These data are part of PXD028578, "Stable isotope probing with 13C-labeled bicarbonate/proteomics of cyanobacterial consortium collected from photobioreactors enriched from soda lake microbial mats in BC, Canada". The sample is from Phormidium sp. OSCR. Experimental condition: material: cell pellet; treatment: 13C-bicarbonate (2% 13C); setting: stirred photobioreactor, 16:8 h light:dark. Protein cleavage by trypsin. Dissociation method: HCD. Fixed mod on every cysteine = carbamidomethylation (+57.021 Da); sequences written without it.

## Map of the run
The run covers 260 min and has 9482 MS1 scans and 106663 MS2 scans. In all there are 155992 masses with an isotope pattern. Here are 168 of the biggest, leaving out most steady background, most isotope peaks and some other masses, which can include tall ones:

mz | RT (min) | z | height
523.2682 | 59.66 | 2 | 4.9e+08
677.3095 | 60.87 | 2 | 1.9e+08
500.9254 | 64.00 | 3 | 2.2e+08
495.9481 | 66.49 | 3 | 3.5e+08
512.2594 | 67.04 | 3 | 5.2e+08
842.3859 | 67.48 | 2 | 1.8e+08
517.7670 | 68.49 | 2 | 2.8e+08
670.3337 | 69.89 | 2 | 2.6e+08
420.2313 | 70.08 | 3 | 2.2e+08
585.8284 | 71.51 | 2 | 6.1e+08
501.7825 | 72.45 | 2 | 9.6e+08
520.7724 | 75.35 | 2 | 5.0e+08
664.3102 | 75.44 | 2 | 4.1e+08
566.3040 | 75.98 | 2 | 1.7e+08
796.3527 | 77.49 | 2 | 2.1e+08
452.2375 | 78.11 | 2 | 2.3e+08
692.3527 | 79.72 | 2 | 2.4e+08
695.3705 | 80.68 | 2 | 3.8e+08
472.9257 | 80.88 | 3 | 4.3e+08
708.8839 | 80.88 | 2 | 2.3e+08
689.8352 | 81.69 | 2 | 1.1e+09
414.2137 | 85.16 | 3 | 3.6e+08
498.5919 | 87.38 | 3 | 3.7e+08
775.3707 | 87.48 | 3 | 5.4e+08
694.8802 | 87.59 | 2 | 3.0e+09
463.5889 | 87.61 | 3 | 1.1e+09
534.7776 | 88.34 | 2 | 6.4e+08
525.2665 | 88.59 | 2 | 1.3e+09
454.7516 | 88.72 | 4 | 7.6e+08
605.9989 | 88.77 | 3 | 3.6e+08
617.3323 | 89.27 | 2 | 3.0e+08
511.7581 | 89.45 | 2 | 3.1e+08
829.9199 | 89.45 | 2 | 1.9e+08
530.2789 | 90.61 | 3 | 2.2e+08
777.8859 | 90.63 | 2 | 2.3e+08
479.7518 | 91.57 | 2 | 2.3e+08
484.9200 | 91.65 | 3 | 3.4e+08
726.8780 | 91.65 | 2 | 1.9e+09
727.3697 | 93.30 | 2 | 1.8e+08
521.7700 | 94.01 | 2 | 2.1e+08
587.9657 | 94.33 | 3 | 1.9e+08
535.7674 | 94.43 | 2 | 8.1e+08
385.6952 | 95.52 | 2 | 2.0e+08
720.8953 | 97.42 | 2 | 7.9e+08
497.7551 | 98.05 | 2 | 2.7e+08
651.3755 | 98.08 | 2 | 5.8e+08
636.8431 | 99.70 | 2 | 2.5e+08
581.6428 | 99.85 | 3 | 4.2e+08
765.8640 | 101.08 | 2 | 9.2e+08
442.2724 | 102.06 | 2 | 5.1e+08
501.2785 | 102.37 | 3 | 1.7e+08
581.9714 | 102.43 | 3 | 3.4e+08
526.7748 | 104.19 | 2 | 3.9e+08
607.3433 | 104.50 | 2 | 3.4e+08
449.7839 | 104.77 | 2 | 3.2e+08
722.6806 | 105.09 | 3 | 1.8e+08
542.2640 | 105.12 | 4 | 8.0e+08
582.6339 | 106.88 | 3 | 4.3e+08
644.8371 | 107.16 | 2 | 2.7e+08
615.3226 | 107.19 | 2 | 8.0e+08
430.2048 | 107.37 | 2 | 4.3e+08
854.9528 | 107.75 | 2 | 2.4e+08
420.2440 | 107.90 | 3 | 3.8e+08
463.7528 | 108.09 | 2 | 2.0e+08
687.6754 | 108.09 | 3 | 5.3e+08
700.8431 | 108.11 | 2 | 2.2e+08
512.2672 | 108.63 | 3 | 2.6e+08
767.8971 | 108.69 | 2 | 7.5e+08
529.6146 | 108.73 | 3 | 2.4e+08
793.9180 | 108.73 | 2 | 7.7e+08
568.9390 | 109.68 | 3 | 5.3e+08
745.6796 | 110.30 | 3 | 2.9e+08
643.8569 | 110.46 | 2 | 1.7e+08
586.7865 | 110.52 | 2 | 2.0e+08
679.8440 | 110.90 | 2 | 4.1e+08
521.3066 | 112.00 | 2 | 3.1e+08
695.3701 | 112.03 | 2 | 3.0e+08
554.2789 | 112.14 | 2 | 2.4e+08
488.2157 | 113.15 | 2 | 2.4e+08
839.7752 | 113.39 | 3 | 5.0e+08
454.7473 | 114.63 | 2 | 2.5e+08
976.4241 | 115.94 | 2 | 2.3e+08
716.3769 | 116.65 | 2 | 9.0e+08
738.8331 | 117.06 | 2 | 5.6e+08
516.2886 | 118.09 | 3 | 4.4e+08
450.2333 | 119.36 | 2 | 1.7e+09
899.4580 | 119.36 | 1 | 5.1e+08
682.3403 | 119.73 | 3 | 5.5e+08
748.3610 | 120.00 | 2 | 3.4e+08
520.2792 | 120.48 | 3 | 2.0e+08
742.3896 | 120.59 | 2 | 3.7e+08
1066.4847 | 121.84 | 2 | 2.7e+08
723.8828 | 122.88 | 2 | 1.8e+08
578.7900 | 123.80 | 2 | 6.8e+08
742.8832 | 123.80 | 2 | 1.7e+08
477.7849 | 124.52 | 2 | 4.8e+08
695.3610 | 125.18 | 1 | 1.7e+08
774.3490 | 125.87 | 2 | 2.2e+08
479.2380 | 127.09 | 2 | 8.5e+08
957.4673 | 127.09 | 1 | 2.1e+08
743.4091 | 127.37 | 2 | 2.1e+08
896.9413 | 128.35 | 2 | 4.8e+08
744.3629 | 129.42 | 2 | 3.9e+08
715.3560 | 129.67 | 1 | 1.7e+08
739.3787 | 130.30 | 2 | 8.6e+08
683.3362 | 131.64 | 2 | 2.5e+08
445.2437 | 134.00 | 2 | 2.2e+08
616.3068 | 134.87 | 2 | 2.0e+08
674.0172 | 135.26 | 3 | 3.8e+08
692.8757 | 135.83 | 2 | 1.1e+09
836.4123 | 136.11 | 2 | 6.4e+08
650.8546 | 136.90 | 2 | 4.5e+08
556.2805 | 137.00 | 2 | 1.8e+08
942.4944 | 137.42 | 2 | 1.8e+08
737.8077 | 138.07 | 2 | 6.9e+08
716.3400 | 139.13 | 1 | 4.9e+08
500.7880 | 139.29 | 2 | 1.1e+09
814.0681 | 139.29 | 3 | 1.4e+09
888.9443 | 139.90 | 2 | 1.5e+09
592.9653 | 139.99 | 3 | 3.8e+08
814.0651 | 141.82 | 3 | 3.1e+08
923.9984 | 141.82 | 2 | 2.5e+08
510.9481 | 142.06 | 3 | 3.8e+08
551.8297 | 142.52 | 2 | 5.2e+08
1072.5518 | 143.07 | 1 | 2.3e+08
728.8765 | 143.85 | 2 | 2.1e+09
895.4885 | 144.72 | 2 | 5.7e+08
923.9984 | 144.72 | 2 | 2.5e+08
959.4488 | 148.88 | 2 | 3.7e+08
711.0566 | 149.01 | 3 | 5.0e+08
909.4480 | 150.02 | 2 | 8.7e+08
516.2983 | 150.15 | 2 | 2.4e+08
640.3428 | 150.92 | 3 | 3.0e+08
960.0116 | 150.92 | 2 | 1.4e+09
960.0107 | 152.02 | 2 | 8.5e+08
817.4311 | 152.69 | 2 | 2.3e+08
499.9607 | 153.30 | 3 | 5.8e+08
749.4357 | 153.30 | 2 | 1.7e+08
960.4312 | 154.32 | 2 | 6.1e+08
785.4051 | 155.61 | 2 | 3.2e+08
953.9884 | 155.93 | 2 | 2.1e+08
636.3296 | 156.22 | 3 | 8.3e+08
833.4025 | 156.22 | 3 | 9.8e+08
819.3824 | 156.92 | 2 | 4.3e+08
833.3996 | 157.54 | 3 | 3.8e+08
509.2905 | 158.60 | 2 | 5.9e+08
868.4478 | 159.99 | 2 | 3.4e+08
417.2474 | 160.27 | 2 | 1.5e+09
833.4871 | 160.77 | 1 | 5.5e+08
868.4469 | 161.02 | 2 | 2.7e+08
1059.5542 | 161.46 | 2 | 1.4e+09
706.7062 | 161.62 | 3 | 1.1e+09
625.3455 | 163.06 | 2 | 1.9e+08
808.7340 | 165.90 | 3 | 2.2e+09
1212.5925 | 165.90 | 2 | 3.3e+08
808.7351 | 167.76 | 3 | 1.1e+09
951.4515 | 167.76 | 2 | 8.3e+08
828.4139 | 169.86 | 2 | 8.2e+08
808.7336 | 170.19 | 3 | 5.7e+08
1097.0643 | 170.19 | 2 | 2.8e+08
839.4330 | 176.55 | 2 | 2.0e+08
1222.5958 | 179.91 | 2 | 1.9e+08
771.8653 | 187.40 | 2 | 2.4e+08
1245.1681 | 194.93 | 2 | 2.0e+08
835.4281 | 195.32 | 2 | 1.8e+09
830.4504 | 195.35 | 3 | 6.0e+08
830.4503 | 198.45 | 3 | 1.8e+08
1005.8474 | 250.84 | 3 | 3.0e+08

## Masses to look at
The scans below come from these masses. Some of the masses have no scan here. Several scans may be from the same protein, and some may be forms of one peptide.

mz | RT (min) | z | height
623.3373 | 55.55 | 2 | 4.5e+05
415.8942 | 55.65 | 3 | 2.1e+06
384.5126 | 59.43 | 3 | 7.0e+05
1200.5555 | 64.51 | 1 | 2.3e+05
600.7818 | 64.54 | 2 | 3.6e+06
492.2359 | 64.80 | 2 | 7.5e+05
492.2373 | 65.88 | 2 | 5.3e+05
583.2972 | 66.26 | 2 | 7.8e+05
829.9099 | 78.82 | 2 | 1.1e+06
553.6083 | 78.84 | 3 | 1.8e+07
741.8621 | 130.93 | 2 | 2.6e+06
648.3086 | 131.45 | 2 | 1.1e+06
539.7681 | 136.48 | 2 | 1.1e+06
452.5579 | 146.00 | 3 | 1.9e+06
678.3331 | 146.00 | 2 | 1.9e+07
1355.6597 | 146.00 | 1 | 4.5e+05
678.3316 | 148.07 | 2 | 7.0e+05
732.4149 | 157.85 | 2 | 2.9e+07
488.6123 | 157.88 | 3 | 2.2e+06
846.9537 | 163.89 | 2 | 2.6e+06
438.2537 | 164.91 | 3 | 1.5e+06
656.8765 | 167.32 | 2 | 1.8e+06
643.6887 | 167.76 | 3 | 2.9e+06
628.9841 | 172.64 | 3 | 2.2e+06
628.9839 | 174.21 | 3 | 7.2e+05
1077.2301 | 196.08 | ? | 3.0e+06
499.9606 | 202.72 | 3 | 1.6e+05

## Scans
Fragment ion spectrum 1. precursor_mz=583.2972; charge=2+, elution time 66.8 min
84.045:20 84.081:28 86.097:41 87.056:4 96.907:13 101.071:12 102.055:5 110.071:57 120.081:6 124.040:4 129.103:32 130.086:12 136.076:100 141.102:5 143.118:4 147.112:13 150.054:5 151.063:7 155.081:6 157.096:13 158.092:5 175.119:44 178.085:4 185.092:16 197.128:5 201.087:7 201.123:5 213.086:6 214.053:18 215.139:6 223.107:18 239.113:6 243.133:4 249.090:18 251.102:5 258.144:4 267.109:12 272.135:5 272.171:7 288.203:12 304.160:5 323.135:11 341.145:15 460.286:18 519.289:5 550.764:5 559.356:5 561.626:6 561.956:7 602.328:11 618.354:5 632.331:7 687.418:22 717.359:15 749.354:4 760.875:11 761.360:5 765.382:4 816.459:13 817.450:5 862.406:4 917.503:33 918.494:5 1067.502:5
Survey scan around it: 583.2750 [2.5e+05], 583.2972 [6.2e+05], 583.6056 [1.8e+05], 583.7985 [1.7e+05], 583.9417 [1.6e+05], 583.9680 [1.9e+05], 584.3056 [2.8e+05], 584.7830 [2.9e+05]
Putative peptide: TM[Oxidation]TEQVTALR
Reliability: 0.99
Lower-ranked matches: none close
From: Uncharacterized AAA domain-containing protein ycf46 (Osc7112_4450, K9VMQ0, Phormidium nigroviride)
Matched peaks: 84.045: imm E-H2O | 86.097: imm L/I | 101.071: imm Q | 102.055: imm E | 158.092: y(1)-NH3+ | 175.119: y(1)+ | 185.092: b(2)-CH4SO+ | 249.090: b(2)+ | 288.203: y(2)+ | 460.286: y(4)+ | 559.356: y(5)+ | 687.418: y(6)+ | 816.459: y(7)+ | 917.503: y(8)+

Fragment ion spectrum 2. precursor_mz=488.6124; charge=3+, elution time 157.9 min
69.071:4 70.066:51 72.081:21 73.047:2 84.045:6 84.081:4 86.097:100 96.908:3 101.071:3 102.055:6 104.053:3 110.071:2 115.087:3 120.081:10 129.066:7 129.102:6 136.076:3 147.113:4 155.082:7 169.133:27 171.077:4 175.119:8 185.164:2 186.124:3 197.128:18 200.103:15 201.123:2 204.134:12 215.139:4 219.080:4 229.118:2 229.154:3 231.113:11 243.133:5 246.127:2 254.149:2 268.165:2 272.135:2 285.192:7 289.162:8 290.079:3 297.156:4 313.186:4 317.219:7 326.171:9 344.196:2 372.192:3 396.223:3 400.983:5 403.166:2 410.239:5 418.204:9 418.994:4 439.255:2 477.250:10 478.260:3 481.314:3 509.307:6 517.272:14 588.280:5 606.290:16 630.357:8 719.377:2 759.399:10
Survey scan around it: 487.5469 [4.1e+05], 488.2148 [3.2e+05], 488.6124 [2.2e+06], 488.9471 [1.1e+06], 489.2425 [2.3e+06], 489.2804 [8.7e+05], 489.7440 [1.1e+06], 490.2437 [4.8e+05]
Putative peptide: AGALPVPVEIVENR
Reliability: 0.99
Lower-ranked matches: none close
Matched peaks: 70.066: imm P | 72.081: imm V | 84.045: imm E-H2O | 86.097: imm L/I | 101.071: a(2)+ | 102.055: imm E | 129.066: b(2)+ | 169.133: internal-PV-CO | 175.119: y(1)+ | 197.128: internal-PV | 200.103: b(3)+ | 201.123: internal-VE-CO | 215.139: internal-EI-CO | 229.118: internal-VE | 243.133: internal-EI | 272.135: y(2)-NH3+ | 285.192: a(4)+ | 289.162: y(2)+ | 313.186: b(4)+ | 326.171: internal-PVE | 410.239: b(5)+ | 418.204: y(3)+ | 439.255: internal-PVEI | 478.260: y(8)++ | 481.314: a(6)+ | 509.307: b(6)+ | 517.272: y(4)+ | 630.357: y(5)+ | 759.399: y(6)+

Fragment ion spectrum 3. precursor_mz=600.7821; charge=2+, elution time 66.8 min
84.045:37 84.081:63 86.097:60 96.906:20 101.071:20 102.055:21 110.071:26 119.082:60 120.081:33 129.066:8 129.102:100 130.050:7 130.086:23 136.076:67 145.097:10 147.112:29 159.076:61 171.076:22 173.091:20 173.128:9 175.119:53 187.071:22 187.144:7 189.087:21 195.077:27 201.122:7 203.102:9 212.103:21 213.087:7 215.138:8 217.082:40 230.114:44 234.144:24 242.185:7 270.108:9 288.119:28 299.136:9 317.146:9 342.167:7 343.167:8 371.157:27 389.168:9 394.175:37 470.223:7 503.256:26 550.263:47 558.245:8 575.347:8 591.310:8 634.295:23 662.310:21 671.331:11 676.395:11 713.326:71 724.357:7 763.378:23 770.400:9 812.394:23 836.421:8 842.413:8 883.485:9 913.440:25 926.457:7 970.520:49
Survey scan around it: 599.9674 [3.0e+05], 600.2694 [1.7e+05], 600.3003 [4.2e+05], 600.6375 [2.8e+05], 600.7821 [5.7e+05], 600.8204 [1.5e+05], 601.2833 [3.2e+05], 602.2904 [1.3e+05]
Putative peptide: TGETVYGVCSK
Reliability: 0.99
Lower-ranked matches: none close
Matched peaks: 84.045: imm E-H2O | 84.081: imm K-NH3 | 102.055: imm E | 129.102: y(1)-H2O+ | 130.086: y(1)-NH3+ | 136.076: imm Y | 147.112: y(1)+ | 159.076: b(2)+ | 234.144: y(2)+ | 270.108: b(3)-H2O+ | 288.119: b(3)+ | 371.157: b(4)-H2O+ | 389.168: b(4)+ | 394.175: y(3)+ | 470.223: b(5)-H2O+ | 550.263: y(5)+ | 713.326: y(6)+ | 812.394: y(7)+ | 913.440: y(8)+

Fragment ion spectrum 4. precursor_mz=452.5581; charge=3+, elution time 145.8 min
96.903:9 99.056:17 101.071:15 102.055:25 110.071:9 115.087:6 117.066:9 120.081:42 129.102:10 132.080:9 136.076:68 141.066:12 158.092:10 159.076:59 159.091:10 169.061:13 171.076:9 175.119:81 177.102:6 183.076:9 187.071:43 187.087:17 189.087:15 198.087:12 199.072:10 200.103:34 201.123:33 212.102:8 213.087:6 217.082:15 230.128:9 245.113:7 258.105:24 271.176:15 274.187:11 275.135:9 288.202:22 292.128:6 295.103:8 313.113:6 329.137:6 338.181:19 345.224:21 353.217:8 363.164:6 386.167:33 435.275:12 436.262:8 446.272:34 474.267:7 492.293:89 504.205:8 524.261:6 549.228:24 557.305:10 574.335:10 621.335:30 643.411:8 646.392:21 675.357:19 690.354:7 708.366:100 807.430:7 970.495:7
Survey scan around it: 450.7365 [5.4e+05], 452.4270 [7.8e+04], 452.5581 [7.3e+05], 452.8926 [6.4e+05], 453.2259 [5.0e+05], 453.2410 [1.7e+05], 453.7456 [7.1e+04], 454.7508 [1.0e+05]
Putative peptide: DAAQYVSEGFLR
Reliability: 0.99
Lower-ranked matches: none close
Matched peaks: 101.071: imm Q | 102.055: imm E | 120.081: imm F | 136.076: imm Y | 158.092: y(1)-NH3+ | 159.076: a(2)+ | 169.061: b(2)-H2O+ | 175.119: y(1)+ | 187.071: b(2)+ | 189.087: internal-SE-CO | 199.072: internal-SE-H2O | 200.103: internal-AQ | 217.082: internal-SE | 258.105: b(3)+ | 271.176: y(2)-NH3+ | 288.202: y(2)+ | 292.128: internal-QY | 363.164: internal-AQY | 386.167: b(4)+ | 435.275: y(3)+ | 492.293: y(4)+ | 549.228: b(5)+ | 621.335: y(5)+ | 690.354: y(6)-H2O+ | 708.366: y(6)+ | 807.430: y(7)+ | 970.495: y(8)+

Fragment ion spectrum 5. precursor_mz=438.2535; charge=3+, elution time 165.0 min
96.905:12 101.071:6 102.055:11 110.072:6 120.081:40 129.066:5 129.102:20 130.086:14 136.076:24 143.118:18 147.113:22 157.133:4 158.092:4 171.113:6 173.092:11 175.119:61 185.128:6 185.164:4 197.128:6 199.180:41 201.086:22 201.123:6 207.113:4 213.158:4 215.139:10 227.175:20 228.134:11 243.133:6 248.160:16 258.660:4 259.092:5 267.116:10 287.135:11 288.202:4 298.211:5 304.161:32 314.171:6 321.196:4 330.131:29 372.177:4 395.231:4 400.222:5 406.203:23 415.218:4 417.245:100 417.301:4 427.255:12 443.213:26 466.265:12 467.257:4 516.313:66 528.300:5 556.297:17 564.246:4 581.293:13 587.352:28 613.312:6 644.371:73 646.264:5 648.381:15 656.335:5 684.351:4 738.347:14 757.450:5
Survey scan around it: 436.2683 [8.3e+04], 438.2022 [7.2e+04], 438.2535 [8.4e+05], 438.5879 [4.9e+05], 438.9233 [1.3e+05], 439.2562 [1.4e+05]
Putative peptide: ILAEEIGAVLER
Reliability: 0.99
Lower-ranked matches: none close
Matched peaks: 101.071: internal-GA-CO | 102.055: imm E | 129.066: internal-GA | 143.118: internal-IG-CO | 157.133: internal-LA-CO | 158.092: y(1)-NH3+ | 171.113: internal-IG | 173.092: internal-AE-CO | 175.119: y(1)+ | 185.128: internal-LA | 185.164: internal-VL-CO | 199.180: a(2)+ | 201.086: internal-AE | 213.158: internal-VL | 215.139: internal-EI-CO | 227.175: b(2)+ | 228.134: internal-GAV | 243.133: internal-EI | 258.660: y(4)++ | 259.092: internal-EE | 287.135: y(2)-NH3+ | 298.211: b(3)+ | 304.161: y(2)+ | 314.171: internal-LAE | 330.131: internal-AEE | 372.177: internal-EEI | 400.222: y(3)-NH3+ | 417.245: y(3)+ | 427.255: b(4)+ | 443.213: internal-LAEE | 516.313: y(4)+ | 528.300: a(5)+ | 556.297: b(5)+ | 587.352: y(5)+ | 644.371: y(6)+ | 757.450: y(7)+

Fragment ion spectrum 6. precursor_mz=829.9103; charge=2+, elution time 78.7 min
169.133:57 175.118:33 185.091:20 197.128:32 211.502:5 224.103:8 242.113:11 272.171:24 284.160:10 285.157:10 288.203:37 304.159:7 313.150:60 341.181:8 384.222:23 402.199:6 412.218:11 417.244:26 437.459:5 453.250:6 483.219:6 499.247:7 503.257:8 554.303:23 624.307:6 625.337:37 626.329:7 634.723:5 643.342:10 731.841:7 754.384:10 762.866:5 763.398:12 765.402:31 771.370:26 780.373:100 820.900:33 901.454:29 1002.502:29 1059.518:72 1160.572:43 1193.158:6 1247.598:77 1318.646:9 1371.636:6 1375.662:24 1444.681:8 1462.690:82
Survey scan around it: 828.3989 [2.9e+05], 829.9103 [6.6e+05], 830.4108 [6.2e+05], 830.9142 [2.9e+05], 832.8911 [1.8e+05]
Putative peptide: VPSGASTGTFEAHELR
Reliability: 0.99
Lower-ranked matches: none close
Matched peaks: 169.133: a(2)+ | 175.118: y(1)+ | 185.091: internal-PS | 197.128: b(2)+ | 224.103: internal-PSG-H2O | 242.113: internal-PSG | 284.160: b(3)+ | 288.203: y(2)+ | 313.150: internal-PSGA | 341.181: b(4)+ | 384.222: a(5)+ | 412.218: b(5)+ | 417.244: y(3)+ | 499.247: b(6)+ | 554.303: y(4)+ | 624.307: y(11)++ | 625.337: y(5)+ | 731.841: y(14)++ | 754.384: y(6)+ | 771.370: y(15)-H2O++ | 780.373: y(15)++ | 820.900: parent-H2O++ | 901.454: y(7)+ | 1002.502: y(8)+ | 1059.518: y(9)+ | 1160.572: y(10)+ | 1247.598: y(11)+ | 1318.646: y(12)+ | 1375.662: y(13)+ | 1444.681: y(14)-H2O+ | 1462.690: y(14)+

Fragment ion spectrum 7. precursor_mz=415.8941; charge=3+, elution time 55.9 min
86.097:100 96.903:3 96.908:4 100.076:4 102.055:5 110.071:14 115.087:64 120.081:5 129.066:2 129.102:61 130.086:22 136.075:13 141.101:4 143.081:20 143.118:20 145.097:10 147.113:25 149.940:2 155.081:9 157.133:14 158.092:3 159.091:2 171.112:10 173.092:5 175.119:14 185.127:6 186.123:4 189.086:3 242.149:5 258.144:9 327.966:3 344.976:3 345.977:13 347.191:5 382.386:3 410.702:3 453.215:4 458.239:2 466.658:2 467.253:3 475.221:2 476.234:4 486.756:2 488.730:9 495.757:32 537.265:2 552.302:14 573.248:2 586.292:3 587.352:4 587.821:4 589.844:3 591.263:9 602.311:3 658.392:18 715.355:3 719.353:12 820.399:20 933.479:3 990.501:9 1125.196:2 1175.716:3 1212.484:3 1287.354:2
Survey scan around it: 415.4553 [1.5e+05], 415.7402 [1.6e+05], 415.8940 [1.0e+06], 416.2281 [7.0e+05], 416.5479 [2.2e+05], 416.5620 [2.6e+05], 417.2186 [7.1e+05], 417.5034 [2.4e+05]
Putative peptide: AALGLTKDEAEK
Reliability: 0.99
Lower-ranked matches: none close
From: Uncharacterized AAA domain-containing protein ycf46 (Osc7112_4450, K9VMQ0, Phormidium nigroviride)
Matched peaks: 86.097: imm L/I | 102.055: imm E | 115.087: a(2)+ | 129.102: y(1)-H2O+ | 130.086: y(1)-NH3+ | 143.081: b(2)+ | 143.118: internal-LG-CO | 147.113: y(1)+ | 157.133: internal-AL-CO | 171.112: internal-LG | 185.127: internal-AL | 242.149: internal-ALG | 258.144: y(2)-H2O+ | 347.191: y(3)+ | 410.702: y(7)++ | 458.239: y(8)-H2O++ | 467.253: y(8)++ | 476.234: y(4)+ | 486.756: y(9)-H2O++ | 495.757: y(9)++ | 552.302: y(10)++ | 573.248: y(5)-H2O+ | 587.821: y(11)++ | 591.263: y(5)+ | 719.353: y(6)+ | 820.399: y(7)+ | 933.479: y(8)+ | 990.501: y(9)+

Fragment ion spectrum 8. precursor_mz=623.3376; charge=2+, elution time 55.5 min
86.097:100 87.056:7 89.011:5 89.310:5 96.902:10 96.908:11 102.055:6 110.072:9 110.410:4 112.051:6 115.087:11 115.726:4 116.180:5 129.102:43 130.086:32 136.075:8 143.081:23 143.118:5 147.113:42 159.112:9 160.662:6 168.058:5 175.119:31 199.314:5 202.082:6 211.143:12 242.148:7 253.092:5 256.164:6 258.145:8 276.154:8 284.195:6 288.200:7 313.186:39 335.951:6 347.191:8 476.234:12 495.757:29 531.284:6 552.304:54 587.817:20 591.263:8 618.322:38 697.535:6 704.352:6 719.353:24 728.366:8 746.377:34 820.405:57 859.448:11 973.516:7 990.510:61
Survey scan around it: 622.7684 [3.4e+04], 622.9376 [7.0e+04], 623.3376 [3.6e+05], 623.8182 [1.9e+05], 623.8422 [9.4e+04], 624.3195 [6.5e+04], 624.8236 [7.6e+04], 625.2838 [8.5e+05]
Same neutral mass as scan 7, in a different charge state and at about the same time. Shared peaks include scan 7's y(4)+, y(5)+, y(6)+, y(7)+, y(9)+, y(9)++, y(10)++ and y(11)++.
Putative peptide: AALGLTKDEAEK
Reliability: 0.99
Lower-ranked matches: none close
From: Uncharacterized AAA domain-containing protein ycf46 (Osc7112_4450, K9VMQ0, Phormidium nigroviride)
Matched peaks: 86.097: imm L/I | 102.055: imm E | 115.087: a(2)+ | 129.102: y(1)-H2O+ | 130.086: y(1)-NH3+ | 143.081: b(2)+ | 147.113: y(1)+ | 242.148: internal-ALG | 256.164: b(3)+ | 258.145: y(2)-H2O+ | 276.154: y(2)+ | 284.195: internal-LGL | 313.186: b(4)+ | 347.191: y(3)+ | 476.234: y(4)+ | 495.757: y(9)++ | 552.304: y(10)++ | 587.817: y(11)++ | 591.263: y(5)+ | 719.353: y(6)+ | 820.405: y(7)+ | 990.510: y(9)+

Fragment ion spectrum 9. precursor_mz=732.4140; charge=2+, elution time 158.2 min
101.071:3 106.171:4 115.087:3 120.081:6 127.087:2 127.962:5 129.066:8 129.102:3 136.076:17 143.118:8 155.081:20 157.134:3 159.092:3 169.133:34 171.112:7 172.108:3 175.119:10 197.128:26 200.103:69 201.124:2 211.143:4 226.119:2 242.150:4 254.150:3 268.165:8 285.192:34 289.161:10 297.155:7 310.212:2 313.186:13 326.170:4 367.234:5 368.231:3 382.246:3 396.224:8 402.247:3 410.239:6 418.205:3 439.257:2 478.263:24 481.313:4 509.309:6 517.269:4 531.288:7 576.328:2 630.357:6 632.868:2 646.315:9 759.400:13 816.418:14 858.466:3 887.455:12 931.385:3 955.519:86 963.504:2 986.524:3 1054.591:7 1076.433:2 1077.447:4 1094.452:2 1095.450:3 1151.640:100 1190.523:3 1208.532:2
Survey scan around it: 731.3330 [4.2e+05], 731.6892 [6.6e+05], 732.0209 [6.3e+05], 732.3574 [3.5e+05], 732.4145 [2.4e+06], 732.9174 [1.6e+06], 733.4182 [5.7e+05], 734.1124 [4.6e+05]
The same neutral mass as scan 2, in a different charge state and at about the same time. Recurring here: that scan's b(6)+, y(1)+, y(2)+, y(3)+, y(4)+, y(5)+, y(6)+ and y(8)++.
Putative peptide: AGALPVPVEIVENR
Reliability: 0.99
Lower-ranked matches: none close
Matched peaks: 101.071: a(2)+ | 129.066: b(2)+ | 169.133: internal-PV-CO | 172.108: a(3)+ | 175.119: y(1)+ | 197.128: internal-PV | 200.103: b(3)+ | 211.143: internal-LP | 242.150: internal-GAL | 285.192: a(4)+ | 289.161: y(2)+ | 310.212: internal-LPV | 313.186: b(4)+ | 326.170: internal-PVE | 382.246: a(5)+ | 410.239: b(5)+ | 418.205: y(3)+ | 439.257: internal-PVEI | 478.263: y(8)++ | 481.313: a(6)+ | 509.309: b(6)+ | 517.269: y(4)+ | 576.328: y(10)++ | 630.357: y(5)+ | 632.868: y(11)++ | 759.400: y(6)+ | 858.466: y(7)+ | 955.519: y(8)+ | 1054.591: y(9)+ | 1151.640: y(10)+

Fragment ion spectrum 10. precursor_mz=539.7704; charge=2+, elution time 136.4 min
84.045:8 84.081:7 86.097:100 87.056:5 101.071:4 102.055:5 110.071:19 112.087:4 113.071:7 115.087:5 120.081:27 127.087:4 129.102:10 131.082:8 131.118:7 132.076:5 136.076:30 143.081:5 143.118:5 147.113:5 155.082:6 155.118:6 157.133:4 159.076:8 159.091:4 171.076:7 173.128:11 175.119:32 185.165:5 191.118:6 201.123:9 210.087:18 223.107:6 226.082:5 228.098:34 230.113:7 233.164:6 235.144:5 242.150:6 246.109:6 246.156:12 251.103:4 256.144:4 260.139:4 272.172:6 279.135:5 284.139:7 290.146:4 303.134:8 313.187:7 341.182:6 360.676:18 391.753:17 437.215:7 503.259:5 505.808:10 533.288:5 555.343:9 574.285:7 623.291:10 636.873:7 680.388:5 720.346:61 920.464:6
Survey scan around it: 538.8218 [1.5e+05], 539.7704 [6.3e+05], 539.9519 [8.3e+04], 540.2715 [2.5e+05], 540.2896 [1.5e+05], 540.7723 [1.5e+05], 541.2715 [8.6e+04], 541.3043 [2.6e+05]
Putative peptide: ASSLPWFDR
Reliability: 0.99
Lower-ranked matches: none close
Matched peaks: 86.097: imm L/I | 112.087: imm R-NH3 | 120.081: imm F | 131.082: a(2)+ | 159.076: b(2)+ | 159.091: imm W | 173.128: internal-SL-CO | 175.119: y(1)+ | 201.123: internal-SL | 228.098: b(3)-H2O+ | 246.109: b(3)+ | 256.144: internal-PW-CO | 284.139: internal-PW | 290.146: y(2)+ | 341.182: b(4)-H2O+ | 360.676: y(5)++ | 437.215: y(3)+ | 623.291: y(4)+ | 720.346: y(5)+ | 920.464: y(7)+

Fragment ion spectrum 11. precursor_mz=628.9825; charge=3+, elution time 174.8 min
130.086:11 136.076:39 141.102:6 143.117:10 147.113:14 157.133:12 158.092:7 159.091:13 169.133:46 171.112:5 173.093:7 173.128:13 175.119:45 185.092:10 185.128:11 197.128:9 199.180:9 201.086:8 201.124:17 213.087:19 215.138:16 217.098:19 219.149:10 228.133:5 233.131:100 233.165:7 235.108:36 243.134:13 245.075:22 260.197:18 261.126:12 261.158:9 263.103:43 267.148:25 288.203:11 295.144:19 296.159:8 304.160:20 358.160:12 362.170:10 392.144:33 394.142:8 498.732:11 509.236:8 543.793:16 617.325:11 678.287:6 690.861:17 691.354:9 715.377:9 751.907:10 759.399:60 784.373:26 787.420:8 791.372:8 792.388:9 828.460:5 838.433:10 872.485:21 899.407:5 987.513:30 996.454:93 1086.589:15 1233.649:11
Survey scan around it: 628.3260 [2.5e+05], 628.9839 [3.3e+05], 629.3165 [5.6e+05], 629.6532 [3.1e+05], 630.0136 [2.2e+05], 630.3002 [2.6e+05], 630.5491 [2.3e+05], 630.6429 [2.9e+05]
Putative peptide: FDELFFVDLPTKEER
Reliability: 0.99
Lower-ranked matches: none close
From: Uncharacterized AAA domain-containing protein ycf46 (Osc7112_4450, K9VMQ0, Phormidium nigroviride)
Matched peaks: 158.092: y(1)-NH3+ | 175.119: y(1)+ | 235.108: a(2)+ | 263.103: b(2)+ | 304.160: y(2)+ | 358.160: internal-DEL | 362.170: internal-FVD | 392.144: b(3)+ | 509.236: internal-FFVD | 543.793: y(9)++ | 617.325: y(10)++ | 690.861: y(11)++ | 759.399: y(6)+ | 872.485: y(7)+ | 987.513: y(8)+ | 1086.589: y(9)+ | 1233.649: y(10)+

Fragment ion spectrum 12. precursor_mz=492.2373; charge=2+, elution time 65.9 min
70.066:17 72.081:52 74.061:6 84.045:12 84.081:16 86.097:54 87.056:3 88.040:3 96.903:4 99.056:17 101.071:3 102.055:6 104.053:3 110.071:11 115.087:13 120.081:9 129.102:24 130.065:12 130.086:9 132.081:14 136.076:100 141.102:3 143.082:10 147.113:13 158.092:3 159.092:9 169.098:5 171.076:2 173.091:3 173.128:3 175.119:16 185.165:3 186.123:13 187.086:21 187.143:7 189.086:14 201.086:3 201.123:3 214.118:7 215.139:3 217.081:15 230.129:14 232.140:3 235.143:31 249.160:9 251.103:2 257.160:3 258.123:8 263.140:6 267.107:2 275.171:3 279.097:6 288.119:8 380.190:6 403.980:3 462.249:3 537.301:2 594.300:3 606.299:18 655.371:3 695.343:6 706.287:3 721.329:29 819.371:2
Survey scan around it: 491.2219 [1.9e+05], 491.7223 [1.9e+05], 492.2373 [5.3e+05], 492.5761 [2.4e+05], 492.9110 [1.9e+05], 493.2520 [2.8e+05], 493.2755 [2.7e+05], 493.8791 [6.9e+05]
Putative peptide: VYDGSMVGR
Reliability: 0.90
Lower-ranked matches: none close
From: Uncharacterized AAA domain-containing protein ycf46 (Osc7112_4450, K9VMQ0, Phormidium nigroviride)
Matched peaks: 72.081: imm V | 88.040: imm D | 104.053: imm M | 136.076: imm Y | 158.092: y(1)-NH3+ | 175.119: y(1)+ | 232.140: y(2)+ | 235.143: a(2)+ | 263.140: b(2)+ | 462.249: y(4)+ | 606.299: y(6)+ | 721.329: y(7)+

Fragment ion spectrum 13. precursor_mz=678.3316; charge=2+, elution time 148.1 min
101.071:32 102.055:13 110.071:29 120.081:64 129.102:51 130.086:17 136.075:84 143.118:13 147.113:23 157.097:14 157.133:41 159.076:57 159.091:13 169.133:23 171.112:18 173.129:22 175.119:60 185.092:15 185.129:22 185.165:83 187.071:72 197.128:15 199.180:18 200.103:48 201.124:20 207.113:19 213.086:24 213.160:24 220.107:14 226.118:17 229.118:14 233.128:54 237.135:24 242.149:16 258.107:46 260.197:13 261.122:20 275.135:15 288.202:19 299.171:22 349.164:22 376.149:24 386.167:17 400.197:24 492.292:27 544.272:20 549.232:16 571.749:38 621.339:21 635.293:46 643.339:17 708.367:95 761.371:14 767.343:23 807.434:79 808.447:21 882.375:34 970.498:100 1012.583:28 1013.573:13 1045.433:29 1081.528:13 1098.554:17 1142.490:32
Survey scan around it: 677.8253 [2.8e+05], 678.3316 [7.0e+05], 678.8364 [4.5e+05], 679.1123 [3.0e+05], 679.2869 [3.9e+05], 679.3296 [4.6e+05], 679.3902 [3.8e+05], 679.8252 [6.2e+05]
The same neutral mass as scan 4, at another charge, but 2 min later. Recurring here: that scan's b(5)+, y(1)+, y(2)+, y(4)+, y(5)+, y(6)+, y(7)+ and y(8)+.
Putative peptide: DAAQYVSEGFLR
Reliability: 0.99
Lower-ranked matches: none close
Matched peaks: 101.071: imm Q | 102.055: imm E | 120.081: imm F | 136.075: imm Y | 159.076: a(2)+ | 175.119: y(1)+ | 187.071: b(2)+ | 258.107: b(3)+ | 288.202: y(2)+ | 386.167: b(4)+ | 492.292: y(4)+ | 549.232: b(5)+ | 621.339: y(5)+ | 708.367: y(6)+ | 807.434: y(7)+ | 970.498: y(8)+ | 1081.528: y(9)-NH3+ | 1098.554: y(9)+

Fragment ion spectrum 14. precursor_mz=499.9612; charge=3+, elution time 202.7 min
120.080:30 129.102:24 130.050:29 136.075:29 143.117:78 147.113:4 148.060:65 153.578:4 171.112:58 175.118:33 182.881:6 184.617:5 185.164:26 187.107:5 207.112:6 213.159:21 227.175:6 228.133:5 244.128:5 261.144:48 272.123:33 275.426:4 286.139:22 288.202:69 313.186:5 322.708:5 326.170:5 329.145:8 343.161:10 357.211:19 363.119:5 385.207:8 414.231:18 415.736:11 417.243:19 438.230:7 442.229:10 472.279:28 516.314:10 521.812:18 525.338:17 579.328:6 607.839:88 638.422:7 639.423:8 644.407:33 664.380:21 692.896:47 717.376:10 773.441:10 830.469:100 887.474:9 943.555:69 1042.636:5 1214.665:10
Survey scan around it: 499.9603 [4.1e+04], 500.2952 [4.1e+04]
Putative peptide: unassigned

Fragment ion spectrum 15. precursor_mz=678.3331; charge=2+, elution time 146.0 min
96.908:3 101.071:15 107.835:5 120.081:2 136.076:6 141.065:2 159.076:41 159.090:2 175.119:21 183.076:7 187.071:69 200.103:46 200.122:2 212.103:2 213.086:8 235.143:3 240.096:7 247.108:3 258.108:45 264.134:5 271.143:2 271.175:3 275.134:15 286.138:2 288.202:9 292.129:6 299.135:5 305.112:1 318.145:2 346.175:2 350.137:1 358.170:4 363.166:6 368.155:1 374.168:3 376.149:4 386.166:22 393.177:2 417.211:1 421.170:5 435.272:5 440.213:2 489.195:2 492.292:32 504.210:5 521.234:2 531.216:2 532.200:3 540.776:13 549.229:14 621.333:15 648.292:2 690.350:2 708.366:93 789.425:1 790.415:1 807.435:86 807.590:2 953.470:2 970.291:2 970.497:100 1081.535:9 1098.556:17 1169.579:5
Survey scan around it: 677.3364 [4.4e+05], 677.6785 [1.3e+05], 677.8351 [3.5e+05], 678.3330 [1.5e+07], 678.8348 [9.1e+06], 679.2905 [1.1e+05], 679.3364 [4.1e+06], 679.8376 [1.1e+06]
Same neutral mass as scan 4, in a different charge state and at about the same time. Recurring here: that scan's y(1)+, y(2)+, y(3)+, y(4)+, y(5)+, y(6)+, y(7)+ and y(8)+.
Putative peptide: DAAQYVSEGFLR
Reliability: 0.99
Lower-ranked matches: none close
Matched peaks: 101.071: imm Q | 120.081: imm F | 136.076: imm Y | 159.076: a(2)+ | 175.119: y(1)+ | 187.071: b(2)+ | 200.103: internal-AQ | 240.096: b(3)-H2O+ | 258.108: b(3)+ | 264.134: internal-QY-CO | 271.175: y(2)-NH3+ | 288.202: y(2)+ | 292.129: internal-QY | 346.175: y(6)-NH3++ | 358.170: a(4)+ | 363.166: internal-AQY | 368.155: b(4)-H2O+ | 386.166: b(4)+ | 421.170: internal-SEGF | 435.272: y(3)+ | 492.292: y(4)+ | 521.234: a(5)+ | 531.216: b(5)-H2O+ | 532.200: b(5)-NH3+ | 540.776: y(9)-H2O++ | 549.229: b(5)+ | 621.333: y(5)+ | 648.292: b(6)+ | 690.350: y(6)-H2O+ | 708.366: y(6)+ | 789.425: y(7)-H2O+ | 790.415: y(7)-NH3+ | 807.435: y(7)+ | 953.470: y(8)-NH3+ | 970.497: y(8)+ | 1081.535: y(9)-NH3+ | 1098.556: y(9)+

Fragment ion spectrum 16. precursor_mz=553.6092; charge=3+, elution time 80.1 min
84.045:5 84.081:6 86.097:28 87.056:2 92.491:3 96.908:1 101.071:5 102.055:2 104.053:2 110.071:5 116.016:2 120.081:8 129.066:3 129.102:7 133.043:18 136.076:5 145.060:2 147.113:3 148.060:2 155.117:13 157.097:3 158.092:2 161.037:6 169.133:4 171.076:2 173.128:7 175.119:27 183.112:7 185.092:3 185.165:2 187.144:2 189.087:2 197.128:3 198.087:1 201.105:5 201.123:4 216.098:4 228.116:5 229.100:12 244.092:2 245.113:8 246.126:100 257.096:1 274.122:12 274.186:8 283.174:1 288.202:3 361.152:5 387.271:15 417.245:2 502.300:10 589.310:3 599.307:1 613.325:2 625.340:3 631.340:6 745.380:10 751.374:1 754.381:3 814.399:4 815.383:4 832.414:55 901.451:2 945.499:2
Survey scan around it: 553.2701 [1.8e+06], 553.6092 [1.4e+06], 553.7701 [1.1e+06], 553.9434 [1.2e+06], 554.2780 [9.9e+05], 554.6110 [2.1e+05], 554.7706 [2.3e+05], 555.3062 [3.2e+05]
Same neutral mass as scan 6, in a different charge state. Shared peaks include that scan's b(2)+, y(1)+, y(2)+, y(3)+, y(5)+, y(6)+ and y(7)+.
Putative peptide: VPSGASTGTFEAHELR
Reliability: 0.90
Lower-ranked matches: none close
Matched peaks: 84.045: imm E-H2O | 86.097: imm L/I | 102.055: imm E | 110.071: imm H | 120.081: imm F | 158.092: y(1)-NH3+ | 169.133: a(2)+ | 175.119: y(1)+ | 197.128: b(2)+ | 288.202: y(2)+ | 417.245: y(3)+ | 625.340: y(5)+ | 754.381: y(6)+ | 901.451: y(7)+

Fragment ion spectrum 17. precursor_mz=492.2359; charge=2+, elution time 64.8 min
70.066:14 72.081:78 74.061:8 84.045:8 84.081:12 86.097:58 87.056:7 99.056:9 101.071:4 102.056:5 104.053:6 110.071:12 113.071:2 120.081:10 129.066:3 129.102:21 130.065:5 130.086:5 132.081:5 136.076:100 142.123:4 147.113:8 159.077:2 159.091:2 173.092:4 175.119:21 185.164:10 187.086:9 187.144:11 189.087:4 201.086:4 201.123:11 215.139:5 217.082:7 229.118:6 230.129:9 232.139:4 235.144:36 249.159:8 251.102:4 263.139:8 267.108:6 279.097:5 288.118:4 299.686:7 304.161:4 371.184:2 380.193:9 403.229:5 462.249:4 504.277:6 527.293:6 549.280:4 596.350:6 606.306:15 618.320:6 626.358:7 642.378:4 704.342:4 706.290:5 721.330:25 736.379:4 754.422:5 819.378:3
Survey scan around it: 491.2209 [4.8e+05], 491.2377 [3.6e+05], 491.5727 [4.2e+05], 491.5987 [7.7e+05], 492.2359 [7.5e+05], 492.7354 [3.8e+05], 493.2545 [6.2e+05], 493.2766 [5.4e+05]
The same precursor as scan 12. Recurring here: that scan's b(2)+, y(1)+, y(2)+, y(4)+, y(6)+ and y(7)+.
Putative peptide: VYDGSMVGR
Reliability: 0.99
Lower-ranked matches: none close
From: Uncharacterized AAA domain-containing protein ycf46 (Osc7112_4450, K9VMQ0, Phormidium nigroviride)
Matched peaks: 72.081: imm V | 104.053: imm M | 136.076: imm Y | 175.119: y(1)+ | 232.139: y(2)+ | 235.144: a(2)+ | 251.102: internal-YD-CO | 263.139: b(2)+ | 279.097: internal-YD | 462.249: y(4)+ | 549.280: y(5)+ | 606.306: y(6)+ | 721.330: y(7)+

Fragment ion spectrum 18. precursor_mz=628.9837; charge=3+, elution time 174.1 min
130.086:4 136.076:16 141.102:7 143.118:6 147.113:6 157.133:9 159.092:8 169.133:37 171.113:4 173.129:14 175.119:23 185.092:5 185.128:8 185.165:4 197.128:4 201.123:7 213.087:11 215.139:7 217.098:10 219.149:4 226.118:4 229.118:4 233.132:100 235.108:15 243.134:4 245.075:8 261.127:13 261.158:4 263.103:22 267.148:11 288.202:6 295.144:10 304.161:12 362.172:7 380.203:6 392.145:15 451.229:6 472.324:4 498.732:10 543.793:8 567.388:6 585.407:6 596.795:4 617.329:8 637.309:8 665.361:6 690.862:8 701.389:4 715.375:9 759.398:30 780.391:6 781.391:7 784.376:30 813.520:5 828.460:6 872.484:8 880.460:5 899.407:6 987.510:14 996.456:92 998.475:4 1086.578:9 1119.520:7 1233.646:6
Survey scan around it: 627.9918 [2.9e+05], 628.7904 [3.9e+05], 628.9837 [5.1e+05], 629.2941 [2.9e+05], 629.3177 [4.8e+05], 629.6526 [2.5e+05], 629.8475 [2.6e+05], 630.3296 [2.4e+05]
Same precursor as scan 11. Recurring here: scan 11's y(6)+, y(7)+, y(8)+, y(9)+, y(9)++, y(10)+, y(10)++ and y(11)++.
Putative peptide: FDELFFVDLPTKEER
Reliability: 0.99
Lower-ranked matches: none close
From: Uncharacterized AAA domain-containing protein ycf46 (Osc7112_4450, K9VMQ0, Phormidium nigroviride)
Matched peaks: 175.119: y(1)+ | 235.108: a(2)+ | 263.103: b(2)+ | 304.161: y(2)+ | 362.172: internal-FVD | 380.203: y(6)++ | 392.145: b(3)+ | 543.793: y(9)++ | 617.329: y(10)++ | 690.862: y(11)++ | 759.398: y(6)+ | 872.484: y(7)+ | 987.510: y(8)+ | 1086.578: y(9)+ | 1233.646: y(10)+

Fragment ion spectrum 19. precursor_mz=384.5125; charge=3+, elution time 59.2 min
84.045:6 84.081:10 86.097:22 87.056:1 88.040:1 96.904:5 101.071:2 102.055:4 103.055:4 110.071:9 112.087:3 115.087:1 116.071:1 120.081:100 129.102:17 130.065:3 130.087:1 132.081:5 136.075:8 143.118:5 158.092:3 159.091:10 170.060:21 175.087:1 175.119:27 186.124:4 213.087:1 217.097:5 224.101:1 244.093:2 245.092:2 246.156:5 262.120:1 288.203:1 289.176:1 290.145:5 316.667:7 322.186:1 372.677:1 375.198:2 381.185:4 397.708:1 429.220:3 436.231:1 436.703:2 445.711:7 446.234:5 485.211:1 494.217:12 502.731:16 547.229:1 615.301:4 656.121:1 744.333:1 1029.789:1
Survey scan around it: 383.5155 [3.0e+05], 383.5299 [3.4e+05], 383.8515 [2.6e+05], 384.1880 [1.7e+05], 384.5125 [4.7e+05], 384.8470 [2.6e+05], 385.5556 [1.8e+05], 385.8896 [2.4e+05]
Putative peptide: FNEEWRDR
Reliability: 0.99
Lower-ranked matches: none close
Matched peaks: 84.045: imm E-H2O | 87.056: imm N | 88.040: imm D | 102.055: imm E | 112.087: imm R-NH3 | 120.081: imm F | 158.092: y(1)-NH3+ | 159.091: imm W | 175.119: y(1)+ | 244.093: internal-NE | 245.092: b(2)-NH3+ | 262.120: b(2)+ | 290.145: y(2)+ | 316.667: y(4)++ | 372.677: y(5)-NH3++ | 381.185: y(5)++ | 429.220: y(3)-NH3+ | 436.703: y(6)-H2O++ | 445.711: y(6)++ | 494.217: y(7)-NH3++ | 502.731: y(7)++ | 615.301: y(4)-NH3+

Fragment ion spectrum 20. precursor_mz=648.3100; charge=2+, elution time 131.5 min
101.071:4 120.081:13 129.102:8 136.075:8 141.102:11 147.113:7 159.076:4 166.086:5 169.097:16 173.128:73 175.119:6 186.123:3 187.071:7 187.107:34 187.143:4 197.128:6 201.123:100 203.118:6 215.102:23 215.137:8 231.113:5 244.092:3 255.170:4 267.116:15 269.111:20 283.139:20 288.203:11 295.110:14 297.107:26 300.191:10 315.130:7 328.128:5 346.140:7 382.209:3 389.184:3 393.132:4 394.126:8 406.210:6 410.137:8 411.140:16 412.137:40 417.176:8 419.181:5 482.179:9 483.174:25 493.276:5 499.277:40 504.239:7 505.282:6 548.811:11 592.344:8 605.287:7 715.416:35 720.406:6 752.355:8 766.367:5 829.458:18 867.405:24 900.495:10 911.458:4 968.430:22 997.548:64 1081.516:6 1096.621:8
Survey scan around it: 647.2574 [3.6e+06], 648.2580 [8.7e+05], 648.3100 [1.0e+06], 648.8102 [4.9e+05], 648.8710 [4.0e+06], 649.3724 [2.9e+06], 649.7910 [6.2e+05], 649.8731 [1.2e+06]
Putative peptide: DVITDFTGGQDK
Reliability: 0.90
Lower-ranked matches: none close
Matched peaks: 101.071: imm Q | 120.081: imm F | 129.102: y(1)-H2O+ | 147.113: y(1)+ | 187.107: a(2)+ | 215.102: b(2)+ | 300.191: a(3)+ | 504.239: y(5)+ | 605.287: y(6)+ | 752.355: y(7)+ | 968.430: y(9)+ | 1081.516: y(10)+
Looks chimeric with: TVVPANPLVQMK [z=2] - 201.123: b(2)+ | 406.210: y(3)+ | 505.282: y(4)+ | 715.416: y(6)+ | 829.458: y(7)+ | 900.495: y(8)+ | 997.548: y(9)+ | 1096.621: y(10)+

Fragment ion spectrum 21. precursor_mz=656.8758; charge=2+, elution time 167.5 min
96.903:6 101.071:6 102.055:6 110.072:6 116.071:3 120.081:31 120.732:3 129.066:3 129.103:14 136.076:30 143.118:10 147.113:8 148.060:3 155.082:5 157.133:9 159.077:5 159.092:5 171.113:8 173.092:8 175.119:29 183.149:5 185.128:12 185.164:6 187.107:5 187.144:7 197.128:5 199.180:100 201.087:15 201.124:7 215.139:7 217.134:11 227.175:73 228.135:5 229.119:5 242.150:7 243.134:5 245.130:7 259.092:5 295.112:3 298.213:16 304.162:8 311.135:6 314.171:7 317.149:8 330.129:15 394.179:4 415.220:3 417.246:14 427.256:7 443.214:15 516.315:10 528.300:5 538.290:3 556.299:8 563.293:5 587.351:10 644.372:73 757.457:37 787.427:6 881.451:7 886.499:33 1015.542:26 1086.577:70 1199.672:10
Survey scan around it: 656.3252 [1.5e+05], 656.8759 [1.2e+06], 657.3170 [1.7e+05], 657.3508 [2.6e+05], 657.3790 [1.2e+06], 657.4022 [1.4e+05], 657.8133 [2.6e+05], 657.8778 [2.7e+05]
Same neutral mass as scan 5, in a different charge state, but 3 min later. The peaks in common include that scan's b(5)+, y(1)+, y(2)+, y(3)+, y(4)+, y(5)+, y(6)+ and y(7)+.
Putative peptide: ILAEEIGAVLER
Reliability: 0.99
Lower-ranked matches: none close
Matched peaks: 101.071: internal-GA-CO | 102.055: imm E | 129.066: internal-GA | 143.118: internal-IG-CO | 157.133: internal-LA-CO | 171.113: internal-IG | 173.092: internal-AE-CO | 175.119: y(1)+ | 185.128: internal-LA | 199.180: a(2)+ | 201.087: internal-AE | 215.139: internal-EI-CO | 227.175: b(2)+ | 228.135: internal-GAV | 242.150: internal-IGA | 243.134: internal-EI | 259.092: internal-EE | 298.213: b(3)+ | 304.162: y(2)+ | 314.171: internal-LAE | 330.129: internal-AEE | 417.246: y(3)+ | 427.256: b(4)+ | 443.214: internal-LAEE | 516.315: y(4)+ | 528.300: a(5)+ | 538.290: b(5)-H2O+ | 556.299: b(5)+ | 587.351: y(5)+ | 644.372: y(6)+ | 757.457: y(7)+ | 886.499: y(8)+ | 1015.542: y(9)+ | 1086.577: y(10)+ | 1199.672: y(11)+

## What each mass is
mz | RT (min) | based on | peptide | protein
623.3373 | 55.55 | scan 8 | AALGLTKDEAEK | Uncharacterized AAA domain-containing protein ycf46 (K9VMQ0)
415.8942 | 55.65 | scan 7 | AALGLTKDEAEK | Uncharacterized AAA domain-containing protein ycf46 (K9VMQ0)
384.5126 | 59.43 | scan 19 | FNEEWRDR | -
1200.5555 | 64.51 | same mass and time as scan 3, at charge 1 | TGETVYGVCSK | -
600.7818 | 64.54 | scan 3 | TGETVYGVCSK | -
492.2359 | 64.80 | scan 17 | VYDGSMVGR | Uncharacterized AAA domain-containing protein ycf46 (K9VMQ0)
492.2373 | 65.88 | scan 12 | VYDGSMVGR | Uncharacterized AAA domain-containing protein ycf46 (K9VMQ0)
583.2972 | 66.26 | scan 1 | TM[Oxidation]TEQVTALR | Uncharacterized AAA domain-containing protein ycf46 (K9VMQ0)
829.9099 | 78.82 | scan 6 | VPSGASTGTFEAHELR | -
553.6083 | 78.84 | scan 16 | VPSGASTGTFEAHELR | -
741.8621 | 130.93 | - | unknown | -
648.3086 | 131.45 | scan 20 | DVITDFTGGQDK | -
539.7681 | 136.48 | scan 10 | ASSLPWFDR | -
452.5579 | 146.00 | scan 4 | DAAQYVSEGFLR | -
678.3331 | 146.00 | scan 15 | DAAQYVSEGFLR | -
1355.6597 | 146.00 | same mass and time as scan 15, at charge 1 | DAAQYVSEGFLR | -
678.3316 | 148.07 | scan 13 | DAAQYVSEGFLR | -
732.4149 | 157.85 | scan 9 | AGALPVPVEIVENR | -
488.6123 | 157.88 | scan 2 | AGALPVPVEIVENR | -
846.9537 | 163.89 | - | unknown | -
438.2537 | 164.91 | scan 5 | ILAEEIGAVLER | -
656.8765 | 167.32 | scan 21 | ILAEEIGAVLER | -
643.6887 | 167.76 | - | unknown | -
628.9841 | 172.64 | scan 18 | FDELFFVDLPTKEER | Uncharacterized AAA domain-containing protein ycf46 (K9VMQ0)
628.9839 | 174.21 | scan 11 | FDELFFVDLPTKEER | Uncharacterized AAA domain-containing protein ycf46 (K9VMQ0)
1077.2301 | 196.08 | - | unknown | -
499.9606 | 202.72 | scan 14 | unknown | -

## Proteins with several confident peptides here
- Scans 1, 7, 8, 11, 12, 17 and 18: 4 peptides of Uncharacterized AAA domain-containing protein ycf46 (Osc7112_4450, K9VMQ0, Phormidium nigroviride). These scans cover residues 177-188, 299-307, 390-404 and 475-484 of its 506 residues.